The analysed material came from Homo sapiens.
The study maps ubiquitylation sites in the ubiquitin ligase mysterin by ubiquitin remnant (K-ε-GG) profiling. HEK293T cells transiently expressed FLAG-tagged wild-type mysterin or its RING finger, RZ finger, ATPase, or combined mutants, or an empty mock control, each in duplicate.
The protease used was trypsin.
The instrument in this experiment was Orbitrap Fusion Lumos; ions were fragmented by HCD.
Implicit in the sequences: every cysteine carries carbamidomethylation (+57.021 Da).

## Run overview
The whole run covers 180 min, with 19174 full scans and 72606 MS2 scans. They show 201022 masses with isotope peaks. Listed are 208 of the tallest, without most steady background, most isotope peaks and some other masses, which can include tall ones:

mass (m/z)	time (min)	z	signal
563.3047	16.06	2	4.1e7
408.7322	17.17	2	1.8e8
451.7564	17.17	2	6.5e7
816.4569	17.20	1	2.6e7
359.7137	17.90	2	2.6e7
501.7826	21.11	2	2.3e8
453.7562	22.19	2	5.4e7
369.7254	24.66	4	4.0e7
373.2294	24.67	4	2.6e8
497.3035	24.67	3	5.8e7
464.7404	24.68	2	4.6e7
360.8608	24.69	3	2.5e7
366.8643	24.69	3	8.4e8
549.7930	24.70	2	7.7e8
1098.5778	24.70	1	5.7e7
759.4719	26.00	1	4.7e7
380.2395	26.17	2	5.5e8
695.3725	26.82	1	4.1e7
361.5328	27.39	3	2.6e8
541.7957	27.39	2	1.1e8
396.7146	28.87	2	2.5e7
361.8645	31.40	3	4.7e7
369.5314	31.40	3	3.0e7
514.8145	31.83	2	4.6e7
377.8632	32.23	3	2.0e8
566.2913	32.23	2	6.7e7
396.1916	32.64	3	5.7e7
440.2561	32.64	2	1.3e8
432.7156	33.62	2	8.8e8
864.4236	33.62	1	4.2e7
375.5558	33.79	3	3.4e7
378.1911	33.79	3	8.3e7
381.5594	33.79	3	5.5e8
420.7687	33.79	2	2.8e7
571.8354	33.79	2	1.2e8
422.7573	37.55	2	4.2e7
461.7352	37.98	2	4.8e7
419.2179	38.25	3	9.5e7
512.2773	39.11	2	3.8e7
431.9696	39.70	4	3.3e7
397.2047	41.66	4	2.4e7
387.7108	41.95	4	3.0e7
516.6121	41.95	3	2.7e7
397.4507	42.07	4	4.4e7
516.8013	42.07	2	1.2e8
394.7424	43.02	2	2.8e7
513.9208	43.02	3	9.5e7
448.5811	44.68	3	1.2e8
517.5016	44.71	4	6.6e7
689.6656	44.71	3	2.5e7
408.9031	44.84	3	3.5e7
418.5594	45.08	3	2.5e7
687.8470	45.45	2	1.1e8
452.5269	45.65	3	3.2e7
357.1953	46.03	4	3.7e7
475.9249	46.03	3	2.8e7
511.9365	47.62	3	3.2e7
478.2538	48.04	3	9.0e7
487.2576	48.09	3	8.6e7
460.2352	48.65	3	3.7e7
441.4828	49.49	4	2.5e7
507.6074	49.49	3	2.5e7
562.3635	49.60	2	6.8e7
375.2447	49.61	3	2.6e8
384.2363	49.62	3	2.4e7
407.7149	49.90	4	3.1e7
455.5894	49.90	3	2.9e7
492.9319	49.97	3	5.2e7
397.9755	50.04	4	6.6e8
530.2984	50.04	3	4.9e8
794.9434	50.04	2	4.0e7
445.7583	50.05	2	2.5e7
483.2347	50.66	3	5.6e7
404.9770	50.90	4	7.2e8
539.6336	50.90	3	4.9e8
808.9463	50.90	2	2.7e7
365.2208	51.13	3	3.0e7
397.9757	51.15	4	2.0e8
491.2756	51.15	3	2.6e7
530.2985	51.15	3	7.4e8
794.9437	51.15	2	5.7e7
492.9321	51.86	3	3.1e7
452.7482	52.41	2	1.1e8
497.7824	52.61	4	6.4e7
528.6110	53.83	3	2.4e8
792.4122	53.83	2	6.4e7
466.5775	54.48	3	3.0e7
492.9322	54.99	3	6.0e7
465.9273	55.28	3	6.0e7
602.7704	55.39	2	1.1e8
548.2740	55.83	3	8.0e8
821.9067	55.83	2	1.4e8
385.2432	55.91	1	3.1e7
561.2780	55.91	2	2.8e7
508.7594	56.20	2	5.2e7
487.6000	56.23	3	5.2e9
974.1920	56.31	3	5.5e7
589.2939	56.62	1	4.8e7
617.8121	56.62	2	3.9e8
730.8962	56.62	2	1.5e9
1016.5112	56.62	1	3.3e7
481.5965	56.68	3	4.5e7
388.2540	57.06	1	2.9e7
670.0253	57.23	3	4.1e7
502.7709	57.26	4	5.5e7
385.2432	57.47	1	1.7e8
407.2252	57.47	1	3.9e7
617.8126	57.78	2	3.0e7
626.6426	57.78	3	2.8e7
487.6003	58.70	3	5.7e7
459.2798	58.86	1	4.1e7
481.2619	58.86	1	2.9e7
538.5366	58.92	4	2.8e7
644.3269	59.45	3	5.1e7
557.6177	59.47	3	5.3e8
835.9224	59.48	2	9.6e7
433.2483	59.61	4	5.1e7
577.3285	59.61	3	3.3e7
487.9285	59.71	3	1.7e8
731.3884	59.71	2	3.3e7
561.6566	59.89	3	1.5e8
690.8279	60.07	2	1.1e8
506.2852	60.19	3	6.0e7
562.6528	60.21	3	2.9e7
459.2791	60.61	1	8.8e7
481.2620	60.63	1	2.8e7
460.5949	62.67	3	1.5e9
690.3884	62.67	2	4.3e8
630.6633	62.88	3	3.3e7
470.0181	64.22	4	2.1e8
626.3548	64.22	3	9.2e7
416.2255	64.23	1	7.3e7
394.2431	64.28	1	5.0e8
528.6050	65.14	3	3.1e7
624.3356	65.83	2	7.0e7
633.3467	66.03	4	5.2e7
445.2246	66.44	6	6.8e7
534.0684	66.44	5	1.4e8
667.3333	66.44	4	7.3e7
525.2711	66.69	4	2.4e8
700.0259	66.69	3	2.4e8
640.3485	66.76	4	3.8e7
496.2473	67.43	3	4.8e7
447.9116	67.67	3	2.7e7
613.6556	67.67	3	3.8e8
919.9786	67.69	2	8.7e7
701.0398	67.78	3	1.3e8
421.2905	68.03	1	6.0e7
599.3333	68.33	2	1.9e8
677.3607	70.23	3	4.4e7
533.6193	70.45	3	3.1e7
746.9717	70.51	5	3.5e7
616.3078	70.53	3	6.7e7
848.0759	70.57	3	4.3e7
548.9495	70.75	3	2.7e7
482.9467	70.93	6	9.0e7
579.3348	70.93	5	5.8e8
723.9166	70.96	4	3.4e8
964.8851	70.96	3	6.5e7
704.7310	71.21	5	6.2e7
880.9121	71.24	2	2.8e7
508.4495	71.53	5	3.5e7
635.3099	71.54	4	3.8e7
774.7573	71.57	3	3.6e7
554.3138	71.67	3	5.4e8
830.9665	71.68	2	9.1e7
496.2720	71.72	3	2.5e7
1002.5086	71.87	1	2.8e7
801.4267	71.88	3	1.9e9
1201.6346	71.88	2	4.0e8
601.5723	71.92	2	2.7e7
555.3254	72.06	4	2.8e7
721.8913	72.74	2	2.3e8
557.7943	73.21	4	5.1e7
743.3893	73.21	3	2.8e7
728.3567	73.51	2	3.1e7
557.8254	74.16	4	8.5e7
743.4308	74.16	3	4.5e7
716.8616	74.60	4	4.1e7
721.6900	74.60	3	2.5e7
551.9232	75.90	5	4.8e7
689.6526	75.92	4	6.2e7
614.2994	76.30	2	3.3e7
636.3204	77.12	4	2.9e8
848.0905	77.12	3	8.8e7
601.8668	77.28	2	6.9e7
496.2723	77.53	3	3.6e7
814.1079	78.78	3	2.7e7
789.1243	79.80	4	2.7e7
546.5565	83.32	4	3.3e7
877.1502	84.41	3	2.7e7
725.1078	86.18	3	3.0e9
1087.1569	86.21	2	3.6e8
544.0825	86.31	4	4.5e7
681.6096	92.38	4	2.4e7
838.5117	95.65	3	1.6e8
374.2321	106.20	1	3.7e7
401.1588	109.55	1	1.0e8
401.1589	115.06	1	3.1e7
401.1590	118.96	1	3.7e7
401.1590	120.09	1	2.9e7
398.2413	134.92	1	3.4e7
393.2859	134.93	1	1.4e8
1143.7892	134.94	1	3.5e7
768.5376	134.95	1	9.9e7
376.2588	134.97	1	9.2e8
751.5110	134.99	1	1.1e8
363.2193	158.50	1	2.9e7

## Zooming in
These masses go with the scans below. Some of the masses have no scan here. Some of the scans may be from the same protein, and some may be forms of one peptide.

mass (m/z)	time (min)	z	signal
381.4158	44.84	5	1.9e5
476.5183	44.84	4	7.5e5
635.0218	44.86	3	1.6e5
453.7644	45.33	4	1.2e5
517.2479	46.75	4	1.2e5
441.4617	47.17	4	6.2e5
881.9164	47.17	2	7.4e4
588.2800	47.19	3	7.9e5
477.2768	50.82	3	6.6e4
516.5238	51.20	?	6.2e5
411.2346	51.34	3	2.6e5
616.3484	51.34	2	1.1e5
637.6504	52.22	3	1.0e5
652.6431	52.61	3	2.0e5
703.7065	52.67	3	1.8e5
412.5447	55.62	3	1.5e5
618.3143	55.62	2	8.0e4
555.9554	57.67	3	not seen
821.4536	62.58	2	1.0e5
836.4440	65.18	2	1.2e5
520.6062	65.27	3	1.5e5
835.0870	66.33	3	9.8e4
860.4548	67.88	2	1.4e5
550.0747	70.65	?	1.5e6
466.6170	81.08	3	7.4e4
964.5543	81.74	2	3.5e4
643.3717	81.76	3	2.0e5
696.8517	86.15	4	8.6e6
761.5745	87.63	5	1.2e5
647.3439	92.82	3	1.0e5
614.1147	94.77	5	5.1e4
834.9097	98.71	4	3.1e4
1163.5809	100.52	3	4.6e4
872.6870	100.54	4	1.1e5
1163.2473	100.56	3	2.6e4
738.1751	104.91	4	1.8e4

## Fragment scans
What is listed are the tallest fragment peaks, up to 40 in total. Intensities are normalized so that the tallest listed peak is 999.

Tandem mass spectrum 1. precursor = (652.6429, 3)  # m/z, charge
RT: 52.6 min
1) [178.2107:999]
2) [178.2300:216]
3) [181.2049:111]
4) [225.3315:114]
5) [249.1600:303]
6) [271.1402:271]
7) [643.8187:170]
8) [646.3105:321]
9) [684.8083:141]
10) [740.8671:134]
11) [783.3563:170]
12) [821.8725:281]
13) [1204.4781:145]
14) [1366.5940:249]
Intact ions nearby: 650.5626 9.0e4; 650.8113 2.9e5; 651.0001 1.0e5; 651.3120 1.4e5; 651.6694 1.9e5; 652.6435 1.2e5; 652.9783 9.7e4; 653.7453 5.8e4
Annotated peaks:
646.3105,y6+
783.3563,y7+
821.8725,y14++
1366.5940,y12+
Peptide call: AK(+114.04)YIYDSAFHPDTGEK
Estimated confidence: 0.90
Protein: Sideroflexin-1 (SFXN1, Q9H9B4)

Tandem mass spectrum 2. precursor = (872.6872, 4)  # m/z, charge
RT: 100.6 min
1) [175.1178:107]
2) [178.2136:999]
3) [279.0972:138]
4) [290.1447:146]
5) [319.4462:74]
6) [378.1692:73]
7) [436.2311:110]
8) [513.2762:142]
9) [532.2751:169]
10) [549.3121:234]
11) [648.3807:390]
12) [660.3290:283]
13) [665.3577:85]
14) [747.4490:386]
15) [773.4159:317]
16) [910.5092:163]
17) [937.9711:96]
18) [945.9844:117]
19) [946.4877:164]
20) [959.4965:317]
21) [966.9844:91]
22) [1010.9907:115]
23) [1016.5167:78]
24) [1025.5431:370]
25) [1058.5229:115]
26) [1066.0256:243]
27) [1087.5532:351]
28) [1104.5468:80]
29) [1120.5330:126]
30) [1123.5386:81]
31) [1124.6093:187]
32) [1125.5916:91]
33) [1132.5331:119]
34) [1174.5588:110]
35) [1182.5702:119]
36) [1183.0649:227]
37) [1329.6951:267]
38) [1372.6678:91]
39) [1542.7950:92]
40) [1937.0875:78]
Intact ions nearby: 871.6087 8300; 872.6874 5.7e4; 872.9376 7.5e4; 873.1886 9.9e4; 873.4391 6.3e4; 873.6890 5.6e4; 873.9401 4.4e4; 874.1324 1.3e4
Annotated peaks:
175.1178,y1+
279.0972,int. YD
290.1447,y2+
378.1692,int. VYD
436.2311,b5+
513.2762,b10++
532.2751,y4+
549.3121,b6+
648.3807,b7+
660.3290,y5+
665.3577,y9++
747.4490,b8+
773.4159,y6+
910.5092,b9+
945.9844,y14++
946.4877,y14++ isotope
959.4965,y7+
1025.5431,b10+
1066.0256,y16-NH3++
1087.5532,y8+
1123.5386,y17-NH3++
1124.6093,b11+
1182.5702,y18++
1183.0649,y18++ isotope
1329.6951,y9+
1542.7950,y11+
Peptide call: GAHGIIVVYDVTDQESFNNVK(+114.04)QWLQEIDR
Estimated confidence: 0.99
Protein: Ras-related protein Rab-1A (RAB1A, P62820)

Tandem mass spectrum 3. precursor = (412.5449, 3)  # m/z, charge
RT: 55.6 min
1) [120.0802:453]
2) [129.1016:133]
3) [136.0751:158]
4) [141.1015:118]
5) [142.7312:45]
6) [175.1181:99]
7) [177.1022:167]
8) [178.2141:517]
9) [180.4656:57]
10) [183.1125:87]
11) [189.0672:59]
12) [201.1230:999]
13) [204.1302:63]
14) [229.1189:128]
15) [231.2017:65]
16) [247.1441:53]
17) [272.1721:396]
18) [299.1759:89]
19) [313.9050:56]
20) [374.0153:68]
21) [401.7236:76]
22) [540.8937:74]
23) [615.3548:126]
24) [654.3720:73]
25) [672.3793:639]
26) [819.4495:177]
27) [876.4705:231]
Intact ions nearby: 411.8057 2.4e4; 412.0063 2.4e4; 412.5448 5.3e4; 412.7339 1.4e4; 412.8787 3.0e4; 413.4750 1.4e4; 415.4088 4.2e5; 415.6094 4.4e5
Annotated peaks:
120.0802,imm. F
175.1181,y1+
201.1230,a2+
229.1189,b2+
272.1721,y2+
299.1759,y4-H2O++
615.3548,y4+
654.3720,y5-H2O+
672.3793,y5+
819.4495,y6+
876.4705,y7+
Peptide call: DLMGFGTK(+114.04)PR
Estimated confidence: 0.99
Protein: Serine/threonine-protein kinase mTOR (MTOR, P42345)

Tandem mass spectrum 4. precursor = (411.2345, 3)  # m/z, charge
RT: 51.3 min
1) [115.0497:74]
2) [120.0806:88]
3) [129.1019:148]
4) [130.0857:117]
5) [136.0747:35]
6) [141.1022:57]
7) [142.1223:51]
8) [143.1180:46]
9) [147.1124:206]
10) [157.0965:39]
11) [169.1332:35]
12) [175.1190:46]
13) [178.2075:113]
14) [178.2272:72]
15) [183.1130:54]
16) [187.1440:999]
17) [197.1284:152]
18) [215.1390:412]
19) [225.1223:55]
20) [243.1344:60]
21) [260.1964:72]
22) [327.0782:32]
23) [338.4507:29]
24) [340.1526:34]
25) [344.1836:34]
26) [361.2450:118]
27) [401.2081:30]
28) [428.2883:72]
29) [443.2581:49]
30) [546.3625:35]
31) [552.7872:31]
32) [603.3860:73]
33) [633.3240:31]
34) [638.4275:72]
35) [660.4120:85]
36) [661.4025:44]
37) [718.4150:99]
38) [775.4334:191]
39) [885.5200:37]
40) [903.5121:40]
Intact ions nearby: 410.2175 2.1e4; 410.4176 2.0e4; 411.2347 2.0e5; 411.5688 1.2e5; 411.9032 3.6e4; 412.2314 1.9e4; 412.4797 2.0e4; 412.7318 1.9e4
Annotated peaks:
129.1019,y1-H2O+
130.0857,y1-NH3+
147.1124,y1+
187.1440,a2+
197.1284,b2-H2O+
215.1390,b2+
225.1223,int. IE-H2O
243.1344,int. IE
260.1964,y2+
344.1836,b3+
361.2450,y3+
603.3860,y4+
660.4120,y5+
775.4334,y6+
Peptide call: TIELDGK(+114.04)TIK
Estimated confidence: 0.99
Protein: Ras-related protein Rab-1A (RAB1A, P62820) (or a close relative)

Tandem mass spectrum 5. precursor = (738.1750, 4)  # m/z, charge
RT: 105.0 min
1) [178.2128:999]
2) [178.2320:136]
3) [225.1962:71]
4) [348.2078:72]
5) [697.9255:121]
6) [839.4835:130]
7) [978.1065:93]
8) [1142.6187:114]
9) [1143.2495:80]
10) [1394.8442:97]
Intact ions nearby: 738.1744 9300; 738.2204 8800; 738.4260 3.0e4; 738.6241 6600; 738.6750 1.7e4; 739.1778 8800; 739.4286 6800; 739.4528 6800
Annotated peaks:
348.2078,b3+
697.9255,y11++
839.4835,b8-H2O+
1142.6187,b11+
1394.8442,y11+
Peptide call: LPHLPGLEDLGIQATPLELK(+114.04)AIEVLR
Estimated confidence: 0.60
Protein: NADH dehydrogenase [ubiquinone] 1 alpha subcomplex subunit 9, mitochondrial (NDUFA9, Q16795), if the peptide is right

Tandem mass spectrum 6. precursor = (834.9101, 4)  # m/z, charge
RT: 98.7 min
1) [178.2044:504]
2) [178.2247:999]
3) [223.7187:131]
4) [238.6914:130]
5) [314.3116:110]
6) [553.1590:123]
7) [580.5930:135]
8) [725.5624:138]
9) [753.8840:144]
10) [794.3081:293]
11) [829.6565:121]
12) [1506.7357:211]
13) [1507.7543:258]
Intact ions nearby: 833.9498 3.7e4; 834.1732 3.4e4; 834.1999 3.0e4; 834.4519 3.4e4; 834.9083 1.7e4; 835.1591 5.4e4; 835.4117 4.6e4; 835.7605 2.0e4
Annotated peaks:
753.8840,y12++
794.3081,b6+
1506.7357,y12+
Peptide call: VYCENQPMLPIGLSDIPGEAMVK(+114.04)LYCPK
Estimated confidence: 0.30
Other possibilities: VYCENQPMLPIGLSDIPGEAMVKLYCPK(+114.04) (0.25)
Protein: Casein kinase II subunit beta (CSNK2B, P67870), if the peptide is right

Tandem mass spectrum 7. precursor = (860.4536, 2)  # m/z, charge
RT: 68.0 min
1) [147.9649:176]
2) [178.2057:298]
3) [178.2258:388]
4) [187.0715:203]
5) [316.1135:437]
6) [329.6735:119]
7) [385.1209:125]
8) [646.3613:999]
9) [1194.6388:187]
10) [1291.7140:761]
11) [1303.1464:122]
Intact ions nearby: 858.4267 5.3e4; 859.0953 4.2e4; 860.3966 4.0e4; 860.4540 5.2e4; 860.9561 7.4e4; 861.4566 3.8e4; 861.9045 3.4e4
Annotated peaks:
187.0715,b2+
316.1135,b3+
646.3613,y10++
1291.7140,y10+
Peptide call: (+42.01)-SGELPPNINIK(+114.04)EPR
Estimated confidence: 0.90
Protein: Sideroflexin-1 (SFXN1, Q9H9B4)

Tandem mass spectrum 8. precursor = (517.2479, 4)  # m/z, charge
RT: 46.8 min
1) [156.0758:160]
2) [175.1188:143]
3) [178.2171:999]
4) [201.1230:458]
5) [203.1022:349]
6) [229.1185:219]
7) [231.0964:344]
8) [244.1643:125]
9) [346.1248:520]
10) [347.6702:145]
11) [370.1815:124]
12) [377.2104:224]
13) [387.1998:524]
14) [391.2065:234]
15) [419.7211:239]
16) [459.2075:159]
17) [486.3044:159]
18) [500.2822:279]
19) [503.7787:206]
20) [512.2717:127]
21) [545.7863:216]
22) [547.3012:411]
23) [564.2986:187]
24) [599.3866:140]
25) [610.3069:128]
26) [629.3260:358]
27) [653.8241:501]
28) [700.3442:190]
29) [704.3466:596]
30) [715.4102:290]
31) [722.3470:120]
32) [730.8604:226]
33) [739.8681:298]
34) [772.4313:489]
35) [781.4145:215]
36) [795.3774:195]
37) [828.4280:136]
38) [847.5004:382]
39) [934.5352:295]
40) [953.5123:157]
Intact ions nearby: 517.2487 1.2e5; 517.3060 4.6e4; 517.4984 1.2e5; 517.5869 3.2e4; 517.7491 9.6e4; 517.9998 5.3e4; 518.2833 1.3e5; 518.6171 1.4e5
Annotated peaks:
203.1022,a2+
231.0964,b2+
346.1248,b3+
459.2075,b4+
545.7863,y8++
564.2986,y5+
610.3069,y9++
653.8241,y10++
704.3466,y11++
730.8604,y12-H2O++
739.8681,y12++
795.3774,y13-H2O++
953.5123,y7+
Peptide call: TEDLEATSEHFK(+114.04)TTSQK
Estimated confidence: 0.98
Protein: Vesicle-associated membrane protein 8 (VAMP8, Q9BV40)

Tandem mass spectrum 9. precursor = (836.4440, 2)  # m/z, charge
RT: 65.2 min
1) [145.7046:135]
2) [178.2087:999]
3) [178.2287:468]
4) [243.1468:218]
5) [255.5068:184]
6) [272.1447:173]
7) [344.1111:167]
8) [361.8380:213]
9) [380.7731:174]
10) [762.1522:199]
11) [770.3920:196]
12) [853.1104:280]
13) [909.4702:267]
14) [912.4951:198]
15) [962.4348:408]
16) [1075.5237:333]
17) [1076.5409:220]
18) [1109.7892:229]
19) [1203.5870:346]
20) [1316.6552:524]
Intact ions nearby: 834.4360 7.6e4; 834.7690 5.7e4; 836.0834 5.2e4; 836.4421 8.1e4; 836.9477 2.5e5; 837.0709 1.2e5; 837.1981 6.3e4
Annotated peaks:
962.4348,y8+
1075.5237,y9+
1203.5870,y10+
1316.6552,y11+
Peptide call: IK(+114.04)LQIWDTAGQER
Estimated confidence: 0.70
Other possibilities: IK(+114.04)IQLWDTAGQER (0.10); IK(+114.04)LQLWDTAGQER (0.10)
Protein: Ras-related protein Rab-1A (RAB1A, P62820) (or a close relative)

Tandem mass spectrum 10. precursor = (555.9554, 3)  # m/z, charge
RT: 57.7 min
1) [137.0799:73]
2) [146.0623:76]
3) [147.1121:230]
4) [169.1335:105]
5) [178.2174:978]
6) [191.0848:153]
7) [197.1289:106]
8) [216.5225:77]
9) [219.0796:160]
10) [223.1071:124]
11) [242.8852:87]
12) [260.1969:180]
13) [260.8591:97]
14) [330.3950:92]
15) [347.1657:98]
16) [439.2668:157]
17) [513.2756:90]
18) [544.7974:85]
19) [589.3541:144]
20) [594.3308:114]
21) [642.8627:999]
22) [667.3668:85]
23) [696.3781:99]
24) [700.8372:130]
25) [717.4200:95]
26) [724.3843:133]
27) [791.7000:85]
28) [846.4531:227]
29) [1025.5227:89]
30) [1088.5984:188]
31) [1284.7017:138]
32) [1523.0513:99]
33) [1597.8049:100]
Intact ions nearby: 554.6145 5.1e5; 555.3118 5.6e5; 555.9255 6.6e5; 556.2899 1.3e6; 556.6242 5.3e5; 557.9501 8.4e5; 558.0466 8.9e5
Annotated peaks:
147.1121,y1+
169.1335,int. PV-CO
191.0848,a2+
197.1289,int. PV
219.0796,b2+
260.1969,y2+
439.2668,int. PVK(+114.04)
544.7974,y8++
589.3541,y5+
594.3308,y9++
642.8627,y10++
717.4200,y6+
724.3843,y11++
846.4531,y7+
1088.5984,y8+
1284.7017,y10+
Peptide call: MSYPVK(+114.04)EQESILK
Estimated confidence: 0.99
Protein: Solute carrier family 35 member F5 (SLC35F5, Q8WV83)

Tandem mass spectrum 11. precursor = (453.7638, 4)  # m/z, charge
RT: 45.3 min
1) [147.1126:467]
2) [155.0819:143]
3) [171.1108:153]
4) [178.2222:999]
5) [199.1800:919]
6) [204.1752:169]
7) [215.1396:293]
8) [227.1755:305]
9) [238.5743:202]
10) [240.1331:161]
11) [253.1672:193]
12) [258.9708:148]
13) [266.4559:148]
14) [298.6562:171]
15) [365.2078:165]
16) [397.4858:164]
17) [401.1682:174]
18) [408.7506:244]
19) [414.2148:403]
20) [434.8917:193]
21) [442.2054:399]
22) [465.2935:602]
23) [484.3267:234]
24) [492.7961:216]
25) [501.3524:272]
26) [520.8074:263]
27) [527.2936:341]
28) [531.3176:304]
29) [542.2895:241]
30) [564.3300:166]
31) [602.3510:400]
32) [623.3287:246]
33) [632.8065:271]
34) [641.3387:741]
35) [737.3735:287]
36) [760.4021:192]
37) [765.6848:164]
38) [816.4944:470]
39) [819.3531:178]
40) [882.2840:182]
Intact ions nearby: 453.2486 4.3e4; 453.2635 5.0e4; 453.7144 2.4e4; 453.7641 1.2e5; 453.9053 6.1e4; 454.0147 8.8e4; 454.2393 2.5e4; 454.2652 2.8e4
Annotated peaks:
147.1126,y1+
253.1672,b2-NH3+
408.7506,y6++
465.2935,y7++
484.3267,y3-H2O+
520.8074,y8-H2O++
527.2936,b4+
623.3287,b5-H2O+
641.3387,b5+
816.4944,y6+
Peptide call: LRQENIELGEKLK(+114.04)K
Estimated confidence: 0.50
Other possibilities: LRQENIELGEK(+114.04)LKK (0.30); LRQENIELGEKLKK(+114.04) (0.05)
Protein: Gamma-taxilin (TXLNG, Q9NUQ3)

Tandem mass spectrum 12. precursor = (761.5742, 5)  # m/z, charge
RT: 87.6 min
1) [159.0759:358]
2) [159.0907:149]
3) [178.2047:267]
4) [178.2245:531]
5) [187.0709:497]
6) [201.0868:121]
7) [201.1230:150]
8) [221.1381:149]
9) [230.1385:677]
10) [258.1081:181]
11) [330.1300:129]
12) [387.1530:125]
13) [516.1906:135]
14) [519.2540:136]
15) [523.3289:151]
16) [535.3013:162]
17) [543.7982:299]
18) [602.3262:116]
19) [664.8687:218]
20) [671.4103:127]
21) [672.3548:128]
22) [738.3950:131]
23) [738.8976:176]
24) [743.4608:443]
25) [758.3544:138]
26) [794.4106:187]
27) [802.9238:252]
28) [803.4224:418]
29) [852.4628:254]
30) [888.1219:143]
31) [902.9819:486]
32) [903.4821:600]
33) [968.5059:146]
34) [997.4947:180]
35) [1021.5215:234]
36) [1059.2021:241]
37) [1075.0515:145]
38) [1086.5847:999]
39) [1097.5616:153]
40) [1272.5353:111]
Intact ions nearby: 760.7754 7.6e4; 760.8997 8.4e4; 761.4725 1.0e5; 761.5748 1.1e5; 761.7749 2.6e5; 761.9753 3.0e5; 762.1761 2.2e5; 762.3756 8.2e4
Annotated peaks:
159.0759,a2+
159.0907,imm. W
187.0709,b2+
201.0868,int. AE
201.1230,int. VT
258.1081,b3+
330.1300,int. AEE
387.1530,b4+
516.1906,b5+
535.3013,y5+
543.7982,y10++
602.3262,y15+++
664.8687,y11++
672.3548,y6+
738.3950,y12++
738.8976,y12++ isotope
794.4106,y13-NH3++
802.9238,y13++
803.4224,y13++ isotope
852.4628,y14++
902.9819,y15++
903.4821,y15++ isotope
968.5059,y24+++
997.4947,y25+++
1059.2021,y27+++
1086.5847,y10+
Peptide call: DAAEELNASSRPQTWDEVTVEFK(+114.04)PGLFHGVGFR
Estimated confidence: 0.90
Protein: G-protein coupled receptor-associated sorting protein 2 (GPRASP2, Q96D09)

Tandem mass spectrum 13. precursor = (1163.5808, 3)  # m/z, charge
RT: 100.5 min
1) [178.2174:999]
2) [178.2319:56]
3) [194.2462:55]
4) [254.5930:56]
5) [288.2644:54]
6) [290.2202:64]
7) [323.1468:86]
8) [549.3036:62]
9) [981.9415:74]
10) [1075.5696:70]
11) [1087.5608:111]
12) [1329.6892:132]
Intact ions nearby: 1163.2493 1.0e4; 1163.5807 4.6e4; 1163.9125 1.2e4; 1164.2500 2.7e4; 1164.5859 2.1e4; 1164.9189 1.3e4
Annotated peaks:
323.1468,b4+
549.3036,b6+
1087.5608,y8+
1329.6892,y9+
Peptide call: GAHGIIVVYDVTDQESFNNVK(+114.04)QWLQEIDR selected as M+1
Estimated confidence: 0.60
Protein: Ras-related protein Rab-1A (RAB1A, P62820), if the peptide is right

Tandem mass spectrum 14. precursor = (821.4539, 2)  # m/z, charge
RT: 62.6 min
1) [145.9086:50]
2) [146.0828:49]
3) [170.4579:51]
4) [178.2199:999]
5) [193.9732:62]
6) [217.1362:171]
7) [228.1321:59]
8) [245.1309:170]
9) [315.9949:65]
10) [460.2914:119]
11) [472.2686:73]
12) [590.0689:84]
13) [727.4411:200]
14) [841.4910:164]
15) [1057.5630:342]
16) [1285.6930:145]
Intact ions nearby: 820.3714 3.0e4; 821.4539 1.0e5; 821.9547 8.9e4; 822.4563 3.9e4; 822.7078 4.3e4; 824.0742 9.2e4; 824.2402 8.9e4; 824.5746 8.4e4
Annotated peaks:
217.1362,a2+
228.1321,int. LN
245.1309,b2+
460.2914,y3+
727.4411,y6+
841.4910,y7+
1057.5630,y9+
Peptide call: MLLNLSENPAVAK(+114.04)K
Estimated confidence: 0.85
Protein: G-protein coupled receptor-associated sorting protein 2 (GPRASP2, Q96D09)

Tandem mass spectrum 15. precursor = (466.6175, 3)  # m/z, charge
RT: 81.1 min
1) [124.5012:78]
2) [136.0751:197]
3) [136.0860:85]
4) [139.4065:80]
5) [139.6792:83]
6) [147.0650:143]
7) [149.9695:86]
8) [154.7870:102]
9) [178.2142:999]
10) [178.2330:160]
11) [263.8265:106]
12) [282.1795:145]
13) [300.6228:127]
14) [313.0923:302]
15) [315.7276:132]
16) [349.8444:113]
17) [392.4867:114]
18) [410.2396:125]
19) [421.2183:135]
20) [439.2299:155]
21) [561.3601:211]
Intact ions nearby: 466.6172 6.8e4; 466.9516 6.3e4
Annotated peaks: -
Peptide call: no reliable match

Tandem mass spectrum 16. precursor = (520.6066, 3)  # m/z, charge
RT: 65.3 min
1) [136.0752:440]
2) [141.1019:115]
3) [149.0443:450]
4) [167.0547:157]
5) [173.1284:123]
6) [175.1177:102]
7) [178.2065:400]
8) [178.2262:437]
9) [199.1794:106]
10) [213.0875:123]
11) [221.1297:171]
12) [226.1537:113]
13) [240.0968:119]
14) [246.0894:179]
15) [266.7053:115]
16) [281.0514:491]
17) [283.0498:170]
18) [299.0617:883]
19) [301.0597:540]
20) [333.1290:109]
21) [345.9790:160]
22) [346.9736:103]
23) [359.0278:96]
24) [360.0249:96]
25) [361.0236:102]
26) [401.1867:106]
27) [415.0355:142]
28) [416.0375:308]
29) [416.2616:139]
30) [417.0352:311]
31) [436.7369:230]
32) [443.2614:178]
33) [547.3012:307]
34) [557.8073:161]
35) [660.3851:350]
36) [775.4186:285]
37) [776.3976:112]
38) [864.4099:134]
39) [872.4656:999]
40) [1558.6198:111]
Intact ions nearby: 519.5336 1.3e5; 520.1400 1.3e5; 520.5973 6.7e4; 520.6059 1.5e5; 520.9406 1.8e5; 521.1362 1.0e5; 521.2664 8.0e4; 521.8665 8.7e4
Annotated peaks:
175.1177,y1+
246.0894,b2+
333.1290,b3+
416.2616,y3+
436.7369,y7++
443.2614,int. SLK(+114.04)
547.3012,y4+
557.8073,y8++
660.3851,y5+
775.4186,y6+
872.4656,y7+
Peptide call: MNSLK(+114.04)PDLMQLR
Estimated confidence: 0.99
Protein: Phosphatidylinositol 3-kinase regulatory subunit beta (PIK3R2, O00459)

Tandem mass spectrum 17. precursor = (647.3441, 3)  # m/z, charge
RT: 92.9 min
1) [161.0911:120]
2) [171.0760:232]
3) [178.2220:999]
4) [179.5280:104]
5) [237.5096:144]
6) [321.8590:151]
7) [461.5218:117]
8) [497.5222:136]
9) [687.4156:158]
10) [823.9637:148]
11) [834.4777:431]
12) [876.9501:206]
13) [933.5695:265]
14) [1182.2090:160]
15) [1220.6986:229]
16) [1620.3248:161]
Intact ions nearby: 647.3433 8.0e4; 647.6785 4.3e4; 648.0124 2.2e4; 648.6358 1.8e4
Annotated peaks:
161.0911,a2+
171.0760,b2-H2O+
687.4156,y5+
834.4777,y6+
933.5695,y7+
1220.6986,y10+
Peptide call: STAMDTLSSLVFQLGK(+114.04)K
Estimated confidence: 0.75
Other possibilities: STAMDTLSSLVFQLGKK(+114.04) (0.15)
Protein: Serine/threonine-protein kinase mTOR (MTOR, P42345)

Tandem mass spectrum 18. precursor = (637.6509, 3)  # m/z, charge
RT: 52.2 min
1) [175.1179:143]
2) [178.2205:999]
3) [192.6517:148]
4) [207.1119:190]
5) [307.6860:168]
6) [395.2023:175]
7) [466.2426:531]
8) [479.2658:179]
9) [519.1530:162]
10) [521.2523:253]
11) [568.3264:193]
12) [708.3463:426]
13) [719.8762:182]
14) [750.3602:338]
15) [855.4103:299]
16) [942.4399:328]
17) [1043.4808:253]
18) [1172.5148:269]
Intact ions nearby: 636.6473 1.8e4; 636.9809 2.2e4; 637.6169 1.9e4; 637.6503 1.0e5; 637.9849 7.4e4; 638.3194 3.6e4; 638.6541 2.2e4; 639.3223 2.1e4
Annotated peaks:
175.1179,y1+
395.2023,y3+
466.2426,y4+
479.2658,b5-H2O+
708.3463,y6+
750.3602,b13-NH3++
855.4103,y7+
942.4399,y8+
1043.4808,y9+
1172.5148,y10+
Peptide call: GPQTLK(+114.04)ETSFNQAYGR
Estimated confidence: 0.99
Protein: Serine/threonine-protein kinase mTOR (MTOR, P42345)

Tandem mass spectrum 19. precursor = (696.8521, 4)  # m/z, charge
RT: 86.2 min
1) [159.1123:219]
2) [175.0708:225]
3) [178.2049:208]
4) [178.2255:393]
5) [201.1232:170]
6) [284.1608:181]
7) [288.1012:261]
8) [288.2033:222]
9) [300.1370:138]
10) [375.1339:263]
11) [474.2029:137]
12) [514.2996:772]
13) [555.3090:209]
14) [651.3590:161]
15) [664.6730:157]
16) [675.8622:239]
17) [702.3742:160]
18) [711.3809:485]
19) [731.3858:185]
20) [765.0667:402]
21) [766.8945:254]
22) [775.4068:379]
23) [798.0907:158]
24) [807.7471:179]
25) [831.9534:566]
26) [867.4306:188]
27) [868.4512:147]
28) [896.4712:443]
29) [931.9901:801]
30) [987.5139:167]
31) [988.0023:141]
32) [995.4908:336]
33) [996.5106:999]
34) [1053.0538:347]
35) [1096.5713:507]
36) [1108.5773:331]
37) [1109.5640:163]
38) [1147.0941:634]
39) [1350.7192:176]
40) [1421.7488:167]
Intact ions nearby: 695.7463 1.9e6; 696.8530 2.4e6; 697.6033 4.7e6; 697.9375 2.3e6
Annotated peaks:
175.0708,b2+
201.1232,int. VT
288.1012,b3-H2O+
288.2033,y2+
375.1339,b4-H2O+
474.2029,b5-H2O+
514.2996,y4+
651.3590,y5+
664.6730,y16+++
675.8622,y10++
702.3742,y17+++
711.3809,y11++
731.3858,y18+++
765.0667,y19+++
766.8945,y12-NH3++
775.4068,y12++
798.0907,y20+++
831.9534,y13++
867.4306,y7+
896.4712,y14++
931.9901,y15++
987.5139,y16-H2O++
988.0023,y16-NH3++
995.4908,y8+
996.5106,y16++
1053.0538,y17++
1096.5713,y18++
1108.5773,y9+
1147.0941,y19++
1350.7192,y10+
1421.7488,y11+
Peptide call: SSMSVTSLEAELQAK(+114.04)IQESHPELR
Estimated confidence: 0.99
Protein: Sideroflexin-1 (SFXN1, Q9H9B4)

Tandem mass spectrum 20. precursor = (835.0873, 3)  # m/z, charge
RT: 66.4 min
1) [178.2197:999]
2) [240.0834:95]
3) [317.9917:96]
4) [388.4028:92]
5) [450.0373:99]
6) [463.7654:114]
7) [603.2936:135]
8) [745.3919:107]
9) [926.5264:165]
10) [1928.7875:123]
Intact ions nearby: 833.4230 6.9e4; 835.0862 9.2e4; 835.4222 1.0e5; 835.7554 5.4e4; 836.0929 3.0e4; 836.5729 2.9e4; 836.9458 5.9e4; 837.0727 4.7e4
Annotated peaks:
463.7654,y7++
603.2936,y4+
926.5264,y7+
Peptide call: IVK(+114.04)GYTLADEEEDPLIYQHR
Estimated confidence: 0.60
Protein: Serine/threonine-protein kinase mTOR (MTOR, P42345), if the peptide is right

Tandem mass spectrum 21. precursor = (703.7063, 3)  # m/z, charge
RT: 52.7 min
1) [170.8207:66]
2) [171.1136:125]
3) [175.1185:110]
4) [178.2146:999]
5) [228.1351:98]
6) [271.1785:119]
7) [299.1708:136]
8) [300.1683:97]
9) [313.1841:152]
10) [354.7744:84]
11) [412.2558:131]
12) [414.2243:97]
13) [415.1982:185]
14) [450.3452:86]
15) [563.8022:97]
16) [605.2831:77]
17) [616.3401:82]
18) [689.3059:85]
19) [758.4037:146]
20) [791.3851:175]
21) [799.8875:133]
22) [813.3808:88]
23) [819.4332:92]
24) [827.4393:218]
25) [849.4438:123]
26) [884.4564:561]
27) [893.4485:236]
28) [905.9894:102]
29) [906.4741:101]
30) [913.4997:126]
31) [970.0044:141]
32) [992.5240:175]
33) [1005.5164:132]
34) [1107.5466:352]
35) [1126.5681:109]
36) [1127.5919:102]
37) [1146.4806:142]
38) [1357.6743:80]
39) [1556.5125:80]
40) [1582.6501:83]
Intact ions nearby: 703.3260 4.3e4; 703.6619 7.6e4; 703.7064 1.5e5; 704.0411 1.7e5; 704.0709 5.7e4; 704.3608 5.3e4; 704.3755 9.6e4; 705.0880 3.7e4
Annotated peaks:
171.1136,b2+
175.1185,y1+
228.1351,b3+
271.1785,y2-NH3+
299.1708,b4+
300.1683,int. K(+114.04)G
412.2558,b5+
414.2243,y7++
563.8022,y9++
616.3401,y5+
791.3851,y13-NH3++
799.8875,y13++
827.4393,y7+
849.4438,y14++
884.4564,y8+
905.9894,y15++
970.0044,y17++
1005.5164,y18++
Peptide call: VAGALVQNTEK(+114.04)GPNAEQLR
Estimated confidence: 0.99
Protein: Serine/threonine-protein phosphatase 6 regulatory subunit 1 (PPP6R1, Q9UPN7)

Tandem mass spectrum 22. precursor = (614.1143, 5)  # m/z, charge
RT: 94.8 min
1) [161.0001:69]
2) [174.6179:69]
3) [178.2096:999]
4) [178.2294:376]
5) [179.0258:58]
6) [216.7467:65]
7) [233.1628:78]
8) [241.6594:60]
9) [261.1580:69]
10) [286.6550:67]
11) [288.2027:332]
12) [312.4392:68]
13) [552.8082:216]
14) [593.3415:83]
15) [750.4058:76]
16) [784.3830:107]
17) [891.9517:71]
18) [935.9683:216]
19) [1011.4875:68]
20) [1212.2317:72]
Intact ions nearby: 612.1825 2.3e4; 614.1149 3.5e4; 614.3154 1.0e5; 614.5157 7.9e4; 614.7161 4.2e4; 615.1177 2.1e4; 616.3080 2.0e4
Annotated peaks:
286.6550,b6++
288.2027,y2+
552.8082,y9++
750.4058,y6+
784.3830,b8+
935.9683,y14++
Peptide call: AGSLKDPDVAELFFK(+114.04)DDPEKLFSDLR
Estimated confidence: 0.60
Protein: Serine/threonine-protein kinase TAO2 (TAOK2, Q9UL54), if the peptide is right

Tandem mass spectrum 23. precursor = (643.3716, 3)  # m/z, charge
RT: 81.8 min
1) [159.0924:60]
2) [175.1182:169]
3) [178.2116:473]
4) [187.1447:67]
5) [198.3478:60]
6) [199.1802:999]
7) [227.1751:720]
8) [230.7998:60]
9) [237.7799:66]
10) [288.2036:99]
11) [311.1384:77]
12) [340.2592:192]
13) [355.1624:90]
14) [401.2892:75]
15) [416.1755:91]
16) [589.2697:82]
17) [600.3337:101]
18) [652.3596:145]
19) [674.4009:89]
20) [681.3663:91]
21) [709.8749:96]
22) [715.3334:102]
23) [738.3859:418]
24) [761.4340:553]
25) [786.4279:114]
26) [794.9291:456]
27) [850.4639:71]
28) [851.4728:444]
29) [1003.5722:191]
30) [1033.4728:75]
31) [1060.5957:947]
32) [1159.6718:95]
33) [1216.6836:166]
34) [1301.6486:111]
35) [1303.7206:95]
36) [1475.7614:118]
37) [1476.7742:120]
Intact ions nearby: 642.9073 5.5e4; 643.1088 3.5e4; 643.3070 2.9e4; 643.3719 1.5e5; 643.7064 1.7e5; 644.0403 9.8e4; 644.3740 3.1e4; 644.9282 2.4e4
Annotated peaks:
175.1182,y1+
199.1802,a2+
227.1751,b2+
288.2036,y2+
340.2592,b3+
401.2892,y3+
600.3337,y10-NH3++
652.3596,y11++
674.4009,y5+
709.8749,y12++
738.3859,y13++
761.4340,y6+
794.9291,y14++
851.4728,y15++
1003.5722,y7+
1060.5957,y8+
1159.6718,y9+
1216.6836,y10+
1303.7206,y11+
1475.7614,y13+
1476.7742,y13+ isotope
Peptide call: LLLIGDSGVGK(+114.04)SCLLLR
Estimated confidence: 0.99
Protein: Ras-related protein Rab-1A (RAB1A, P62820) (or a close relative)

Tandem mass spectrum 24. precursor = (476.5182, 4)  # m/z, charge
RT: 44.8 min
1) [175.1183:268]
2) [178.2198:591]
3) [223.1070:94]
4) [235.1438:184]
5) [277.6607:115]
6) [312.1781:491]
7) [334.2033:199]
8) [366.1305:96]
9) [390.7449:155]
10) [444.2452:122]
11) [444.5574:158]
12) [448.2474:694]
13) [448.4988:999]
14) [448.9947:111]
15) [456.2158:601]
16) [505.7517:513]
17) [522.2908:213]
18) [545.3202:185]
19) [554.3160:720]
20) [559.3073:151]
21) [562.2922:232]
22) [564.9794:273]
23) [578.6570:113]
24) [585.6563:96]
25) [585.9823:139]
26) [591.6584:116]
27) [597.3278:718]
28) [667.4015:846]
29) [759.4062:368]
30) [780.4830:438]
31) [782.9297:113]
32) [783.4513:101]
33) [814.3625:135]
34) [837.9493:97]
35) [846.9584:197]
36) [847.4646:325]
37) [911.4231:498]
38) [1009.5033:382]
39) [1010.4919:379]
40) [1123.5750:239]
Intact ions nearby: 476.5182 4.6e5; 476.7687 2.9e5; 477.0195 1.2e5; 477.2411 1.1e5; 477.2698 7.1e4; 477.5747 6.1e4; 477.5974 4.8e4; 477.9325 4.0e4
Annotated peaks:
175.1183,y1+
277.6607,y3++
312.1781,y2+
334.2033,y4++
390.7449,y5++
448.2474,y14++++
448.4988,y14++++ isotope
522.2908,y12+++
554.3160,y3+
562.2922,b10++
564.9794,y13+++
597.3278,y14+++
667.4015,y4+
780.4830,y5+
782.9297,y12++
837.9493,y13-H2O++
846.9584,y13++
847.4646,y13++ isotope
1123.5750,b10+
Peptide call: IPQDRPTSEVLLK(+114.04)HR
Estimated confidence: 0.99
Protein: Serine/threonine-protein kinase TAO2 (TAOK2, Q9UL54)

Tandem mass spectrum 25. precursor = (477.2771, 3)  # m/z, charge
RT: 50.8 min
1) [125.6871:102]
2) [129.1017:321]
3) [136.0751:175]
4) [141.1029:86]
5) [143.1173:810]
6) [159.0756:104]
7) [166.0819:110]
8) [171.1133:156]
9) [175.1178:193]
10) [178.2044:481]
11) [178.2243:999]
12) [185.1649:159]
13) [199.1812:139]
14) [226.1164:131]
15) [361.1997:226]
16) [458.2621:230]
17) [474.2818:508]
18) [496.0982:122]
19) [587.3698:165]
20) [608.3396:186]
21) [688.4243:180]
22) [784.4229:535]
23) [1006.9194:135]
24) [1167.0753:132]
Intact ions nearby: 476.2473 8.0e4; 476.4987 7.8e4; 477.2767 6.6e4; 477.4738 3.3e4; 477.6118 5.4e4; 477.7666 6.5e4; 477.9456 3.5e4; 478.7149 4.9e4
Annotated peaks:
175.1178,y1+
361.1997,y2+
474.2818,y3+
587.3698,y4+
688.4243,y5+
Peptide call: KLEK(+114.04)ETIIWR
Estimated confidence: 0.80
Other possibilities: K(+114.04)LEKETIIWR (0.20)
Protein: Gamma-taxilin (TXLNG, Q9NUQ3)

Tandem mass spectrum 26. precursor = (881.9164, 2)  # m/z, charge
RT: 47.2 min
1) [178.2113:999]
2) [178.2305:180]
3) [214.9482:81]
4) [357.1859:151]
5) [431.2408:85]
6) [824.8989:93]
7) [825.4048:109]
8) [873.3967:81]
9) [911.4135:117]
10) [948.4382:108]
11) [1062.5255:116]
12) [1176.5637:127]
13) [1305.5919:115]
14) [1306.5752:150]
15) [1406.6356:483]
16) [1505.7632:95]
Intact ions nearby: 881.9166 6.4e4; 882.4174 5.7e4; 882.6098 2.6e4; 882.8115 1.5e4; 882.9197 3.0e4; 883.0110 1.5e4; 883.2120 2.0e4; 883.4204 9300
Annotated peaks:
357.1859,b2+
431.2408,y3+
824.8989,y13++
825.4048,y13++ isotope
873.3967,parent-NH3++
948.4382,y8+
1176.5637,y10+
1305.5919,y11+
1406.6356,y12+
Peptide call: NK(+114.04)TEDLEATSEHFK
Estimated confidence: 0.90
Protein: Vesicle-associated membrane protein 8 (VAMP8, Q9BV40)

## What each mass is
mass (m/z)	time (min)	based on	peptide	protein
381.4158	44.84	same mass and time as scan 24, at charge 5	IPQDRPTSEVLLK(+114.04)HR	TAOK2
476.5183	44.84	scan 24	IPQDRPTSEVLLK(+114.04)HR	TAOK2
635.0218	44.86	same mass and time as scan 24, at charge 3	IPQDRPTSEVLLK(+114.04)HR	TAOK2
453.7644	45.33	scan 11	LRQENIELGEKLK(+114.04)K (site uncertain)	TXLNG
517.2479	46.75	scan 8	TEDLEATSEHFK(+114.04)TTSQK	VAMP8
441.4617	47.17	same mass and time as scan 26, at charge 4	NK(+114.04)TEDLEATSEHFK	VAMP8
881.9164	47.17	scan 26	NK(+114.04)TEDLEATSEHFK	VAMP8
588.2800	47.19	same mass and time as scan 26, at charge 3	NK(+114.04)TEDLEATSEHFK	VAMP8
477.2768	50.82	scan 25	KLEK(+114.04)ETIIWR (site uncertain)	TXLNG
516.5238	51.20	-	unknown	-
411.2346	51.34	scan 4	TIELDGK(+114.04)TIK	RAB1A (or a close relative)
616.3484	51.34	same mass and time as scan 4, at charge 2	TIELDGK(+114.04)TIK	RAB1A (or a close relative)
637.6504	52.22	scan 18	GPQTLK(+114.04)ETSFNQAYGR	MTOR
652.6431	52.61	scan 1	AK(+114.04)YIYDSAFHPDTGEK	SFXN1
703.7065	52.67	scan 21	VAGALVQNTEK(+114.04)GPNAEQLR	PPP6R1
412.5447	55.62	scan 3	DLMGFGTK(+114.04)PR	MTOR
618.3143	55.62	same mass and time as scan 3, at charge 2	DLMGFGTK(+114.04)PR	MTOR
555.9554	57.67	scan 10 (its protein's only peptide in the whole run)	MSYPVK(+114.04)EQESILK	SLC35F5 (rests on one peptide)
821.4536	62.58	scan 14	MLLNLSENPAVAK(+114.04)K	GPRASP2
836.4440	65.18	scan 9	IK(+114.04)LQIWDTAGQER (I or L uncertain)	RAB1A (or a close relative)
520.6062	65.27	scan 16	MNSLK(+114.04)PDLMQLR	PIK3R2
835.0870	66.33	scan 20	IVK(+114.04)GYTLADEEEDPLIYQHR (uncertain)	MTOR, if the peptide is right
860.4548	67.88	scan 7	(+42.01)-SGELPPNINIK(+114.04)EPR	SFXN1
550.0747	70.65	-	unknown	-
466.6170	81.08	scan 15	unknown	-
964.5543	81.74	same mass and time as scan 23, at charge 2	LLLIGDSGVGK(+114.04)SCLLLR	RAB1A (or a close relative)
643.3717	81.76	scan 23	LLLIGDSGVGK(+114.04)SCLLLR	RAB1A (or a close relative)
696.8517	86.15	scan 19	SSMSVTSLEAELQAK(+114.04)IQESHPELR	SFXN1
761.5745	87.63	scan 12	DAAEELNASSRPQTWDEVTVEFK(+114.04)PGLFHGVGFR	GPRASP2
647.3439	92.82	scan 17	STAMDTLSSLVFQLGK(+114.04)K (site uncertain)	MTOR
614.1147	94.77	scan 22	AGSLKDPDVAELFFK(+114.04)DDPEKLFSDLR (uncertain)	TAOK2, if the peptide is right
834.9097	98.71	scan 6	VYCENQPMLPIGLSDIPGEAMVK(+114.04)LYCPK (only a guess)	CSNK2B, if the peptide is right
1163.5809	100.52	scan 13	GAHGIIVVYDVTDQESFNNVK(+114.04)QWLQEIDR selected as M+1 (uncertain)	RAB1A, if the peptide is right
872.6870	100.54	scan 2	GAHGIIVVYDVTDQESFNNVK(+114.04)QWLQEIDR	RAB1A
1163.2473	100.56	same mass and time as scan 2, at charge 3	GAHGIIVVYDVTDQESFNNVK(+114.04)QWLQEIDR	RAB1A
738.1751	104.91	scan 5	LPHLPGLEDLGIQATPLELK(+114.04)AIEVLR (uncertain)	NDUFA9, if the peptide is right

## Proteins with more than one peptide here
- Scans 1, 7 and 19: 3 peptides of Sideroflexin-1 (SFXN1, Q9H9B4). These scans cover residues 2-15, 71-86 and 291-314 of its 322 residues.
- Scans 2, 4, 9 and 23: 4 peptides of Ras-related protein Rab-1A (RAB1A, P62820). These scans cover residues 14-30, 52-72 and 83-111 of its 205 residues. 3 of the peptides could also come from a close relative. Scan 13 may belong here too.
- Scans 3, 17 and 18: 3 peptides of Serine/threonine-protein kinase mTOR (MTOR, P42345). These scans cover residues 302-311, 1171-1187 and 2061-2076 of its 2549 residues. Scan 20 may belong here too.
- Scans 8 and 26: 2 peptides of Vesicle-associated membrane protein 8 (VAMP8, Q9BV40). These scans cover residues 46-64 of its 100 residues.
- Scans 11 and 25: 2 peptides of Gamma-taxilin (TXLNG, Q9NUQ3). These scans cover residues 265-278 and 391-400 of its 528 residues.
- Scans 12 and 14: 2 peptides of G-protein coupled receptor-associated sorting protein 2 (GPRASP2, Q96D09). These scans cover residues 477-509 and 741-754 of its 838 residues.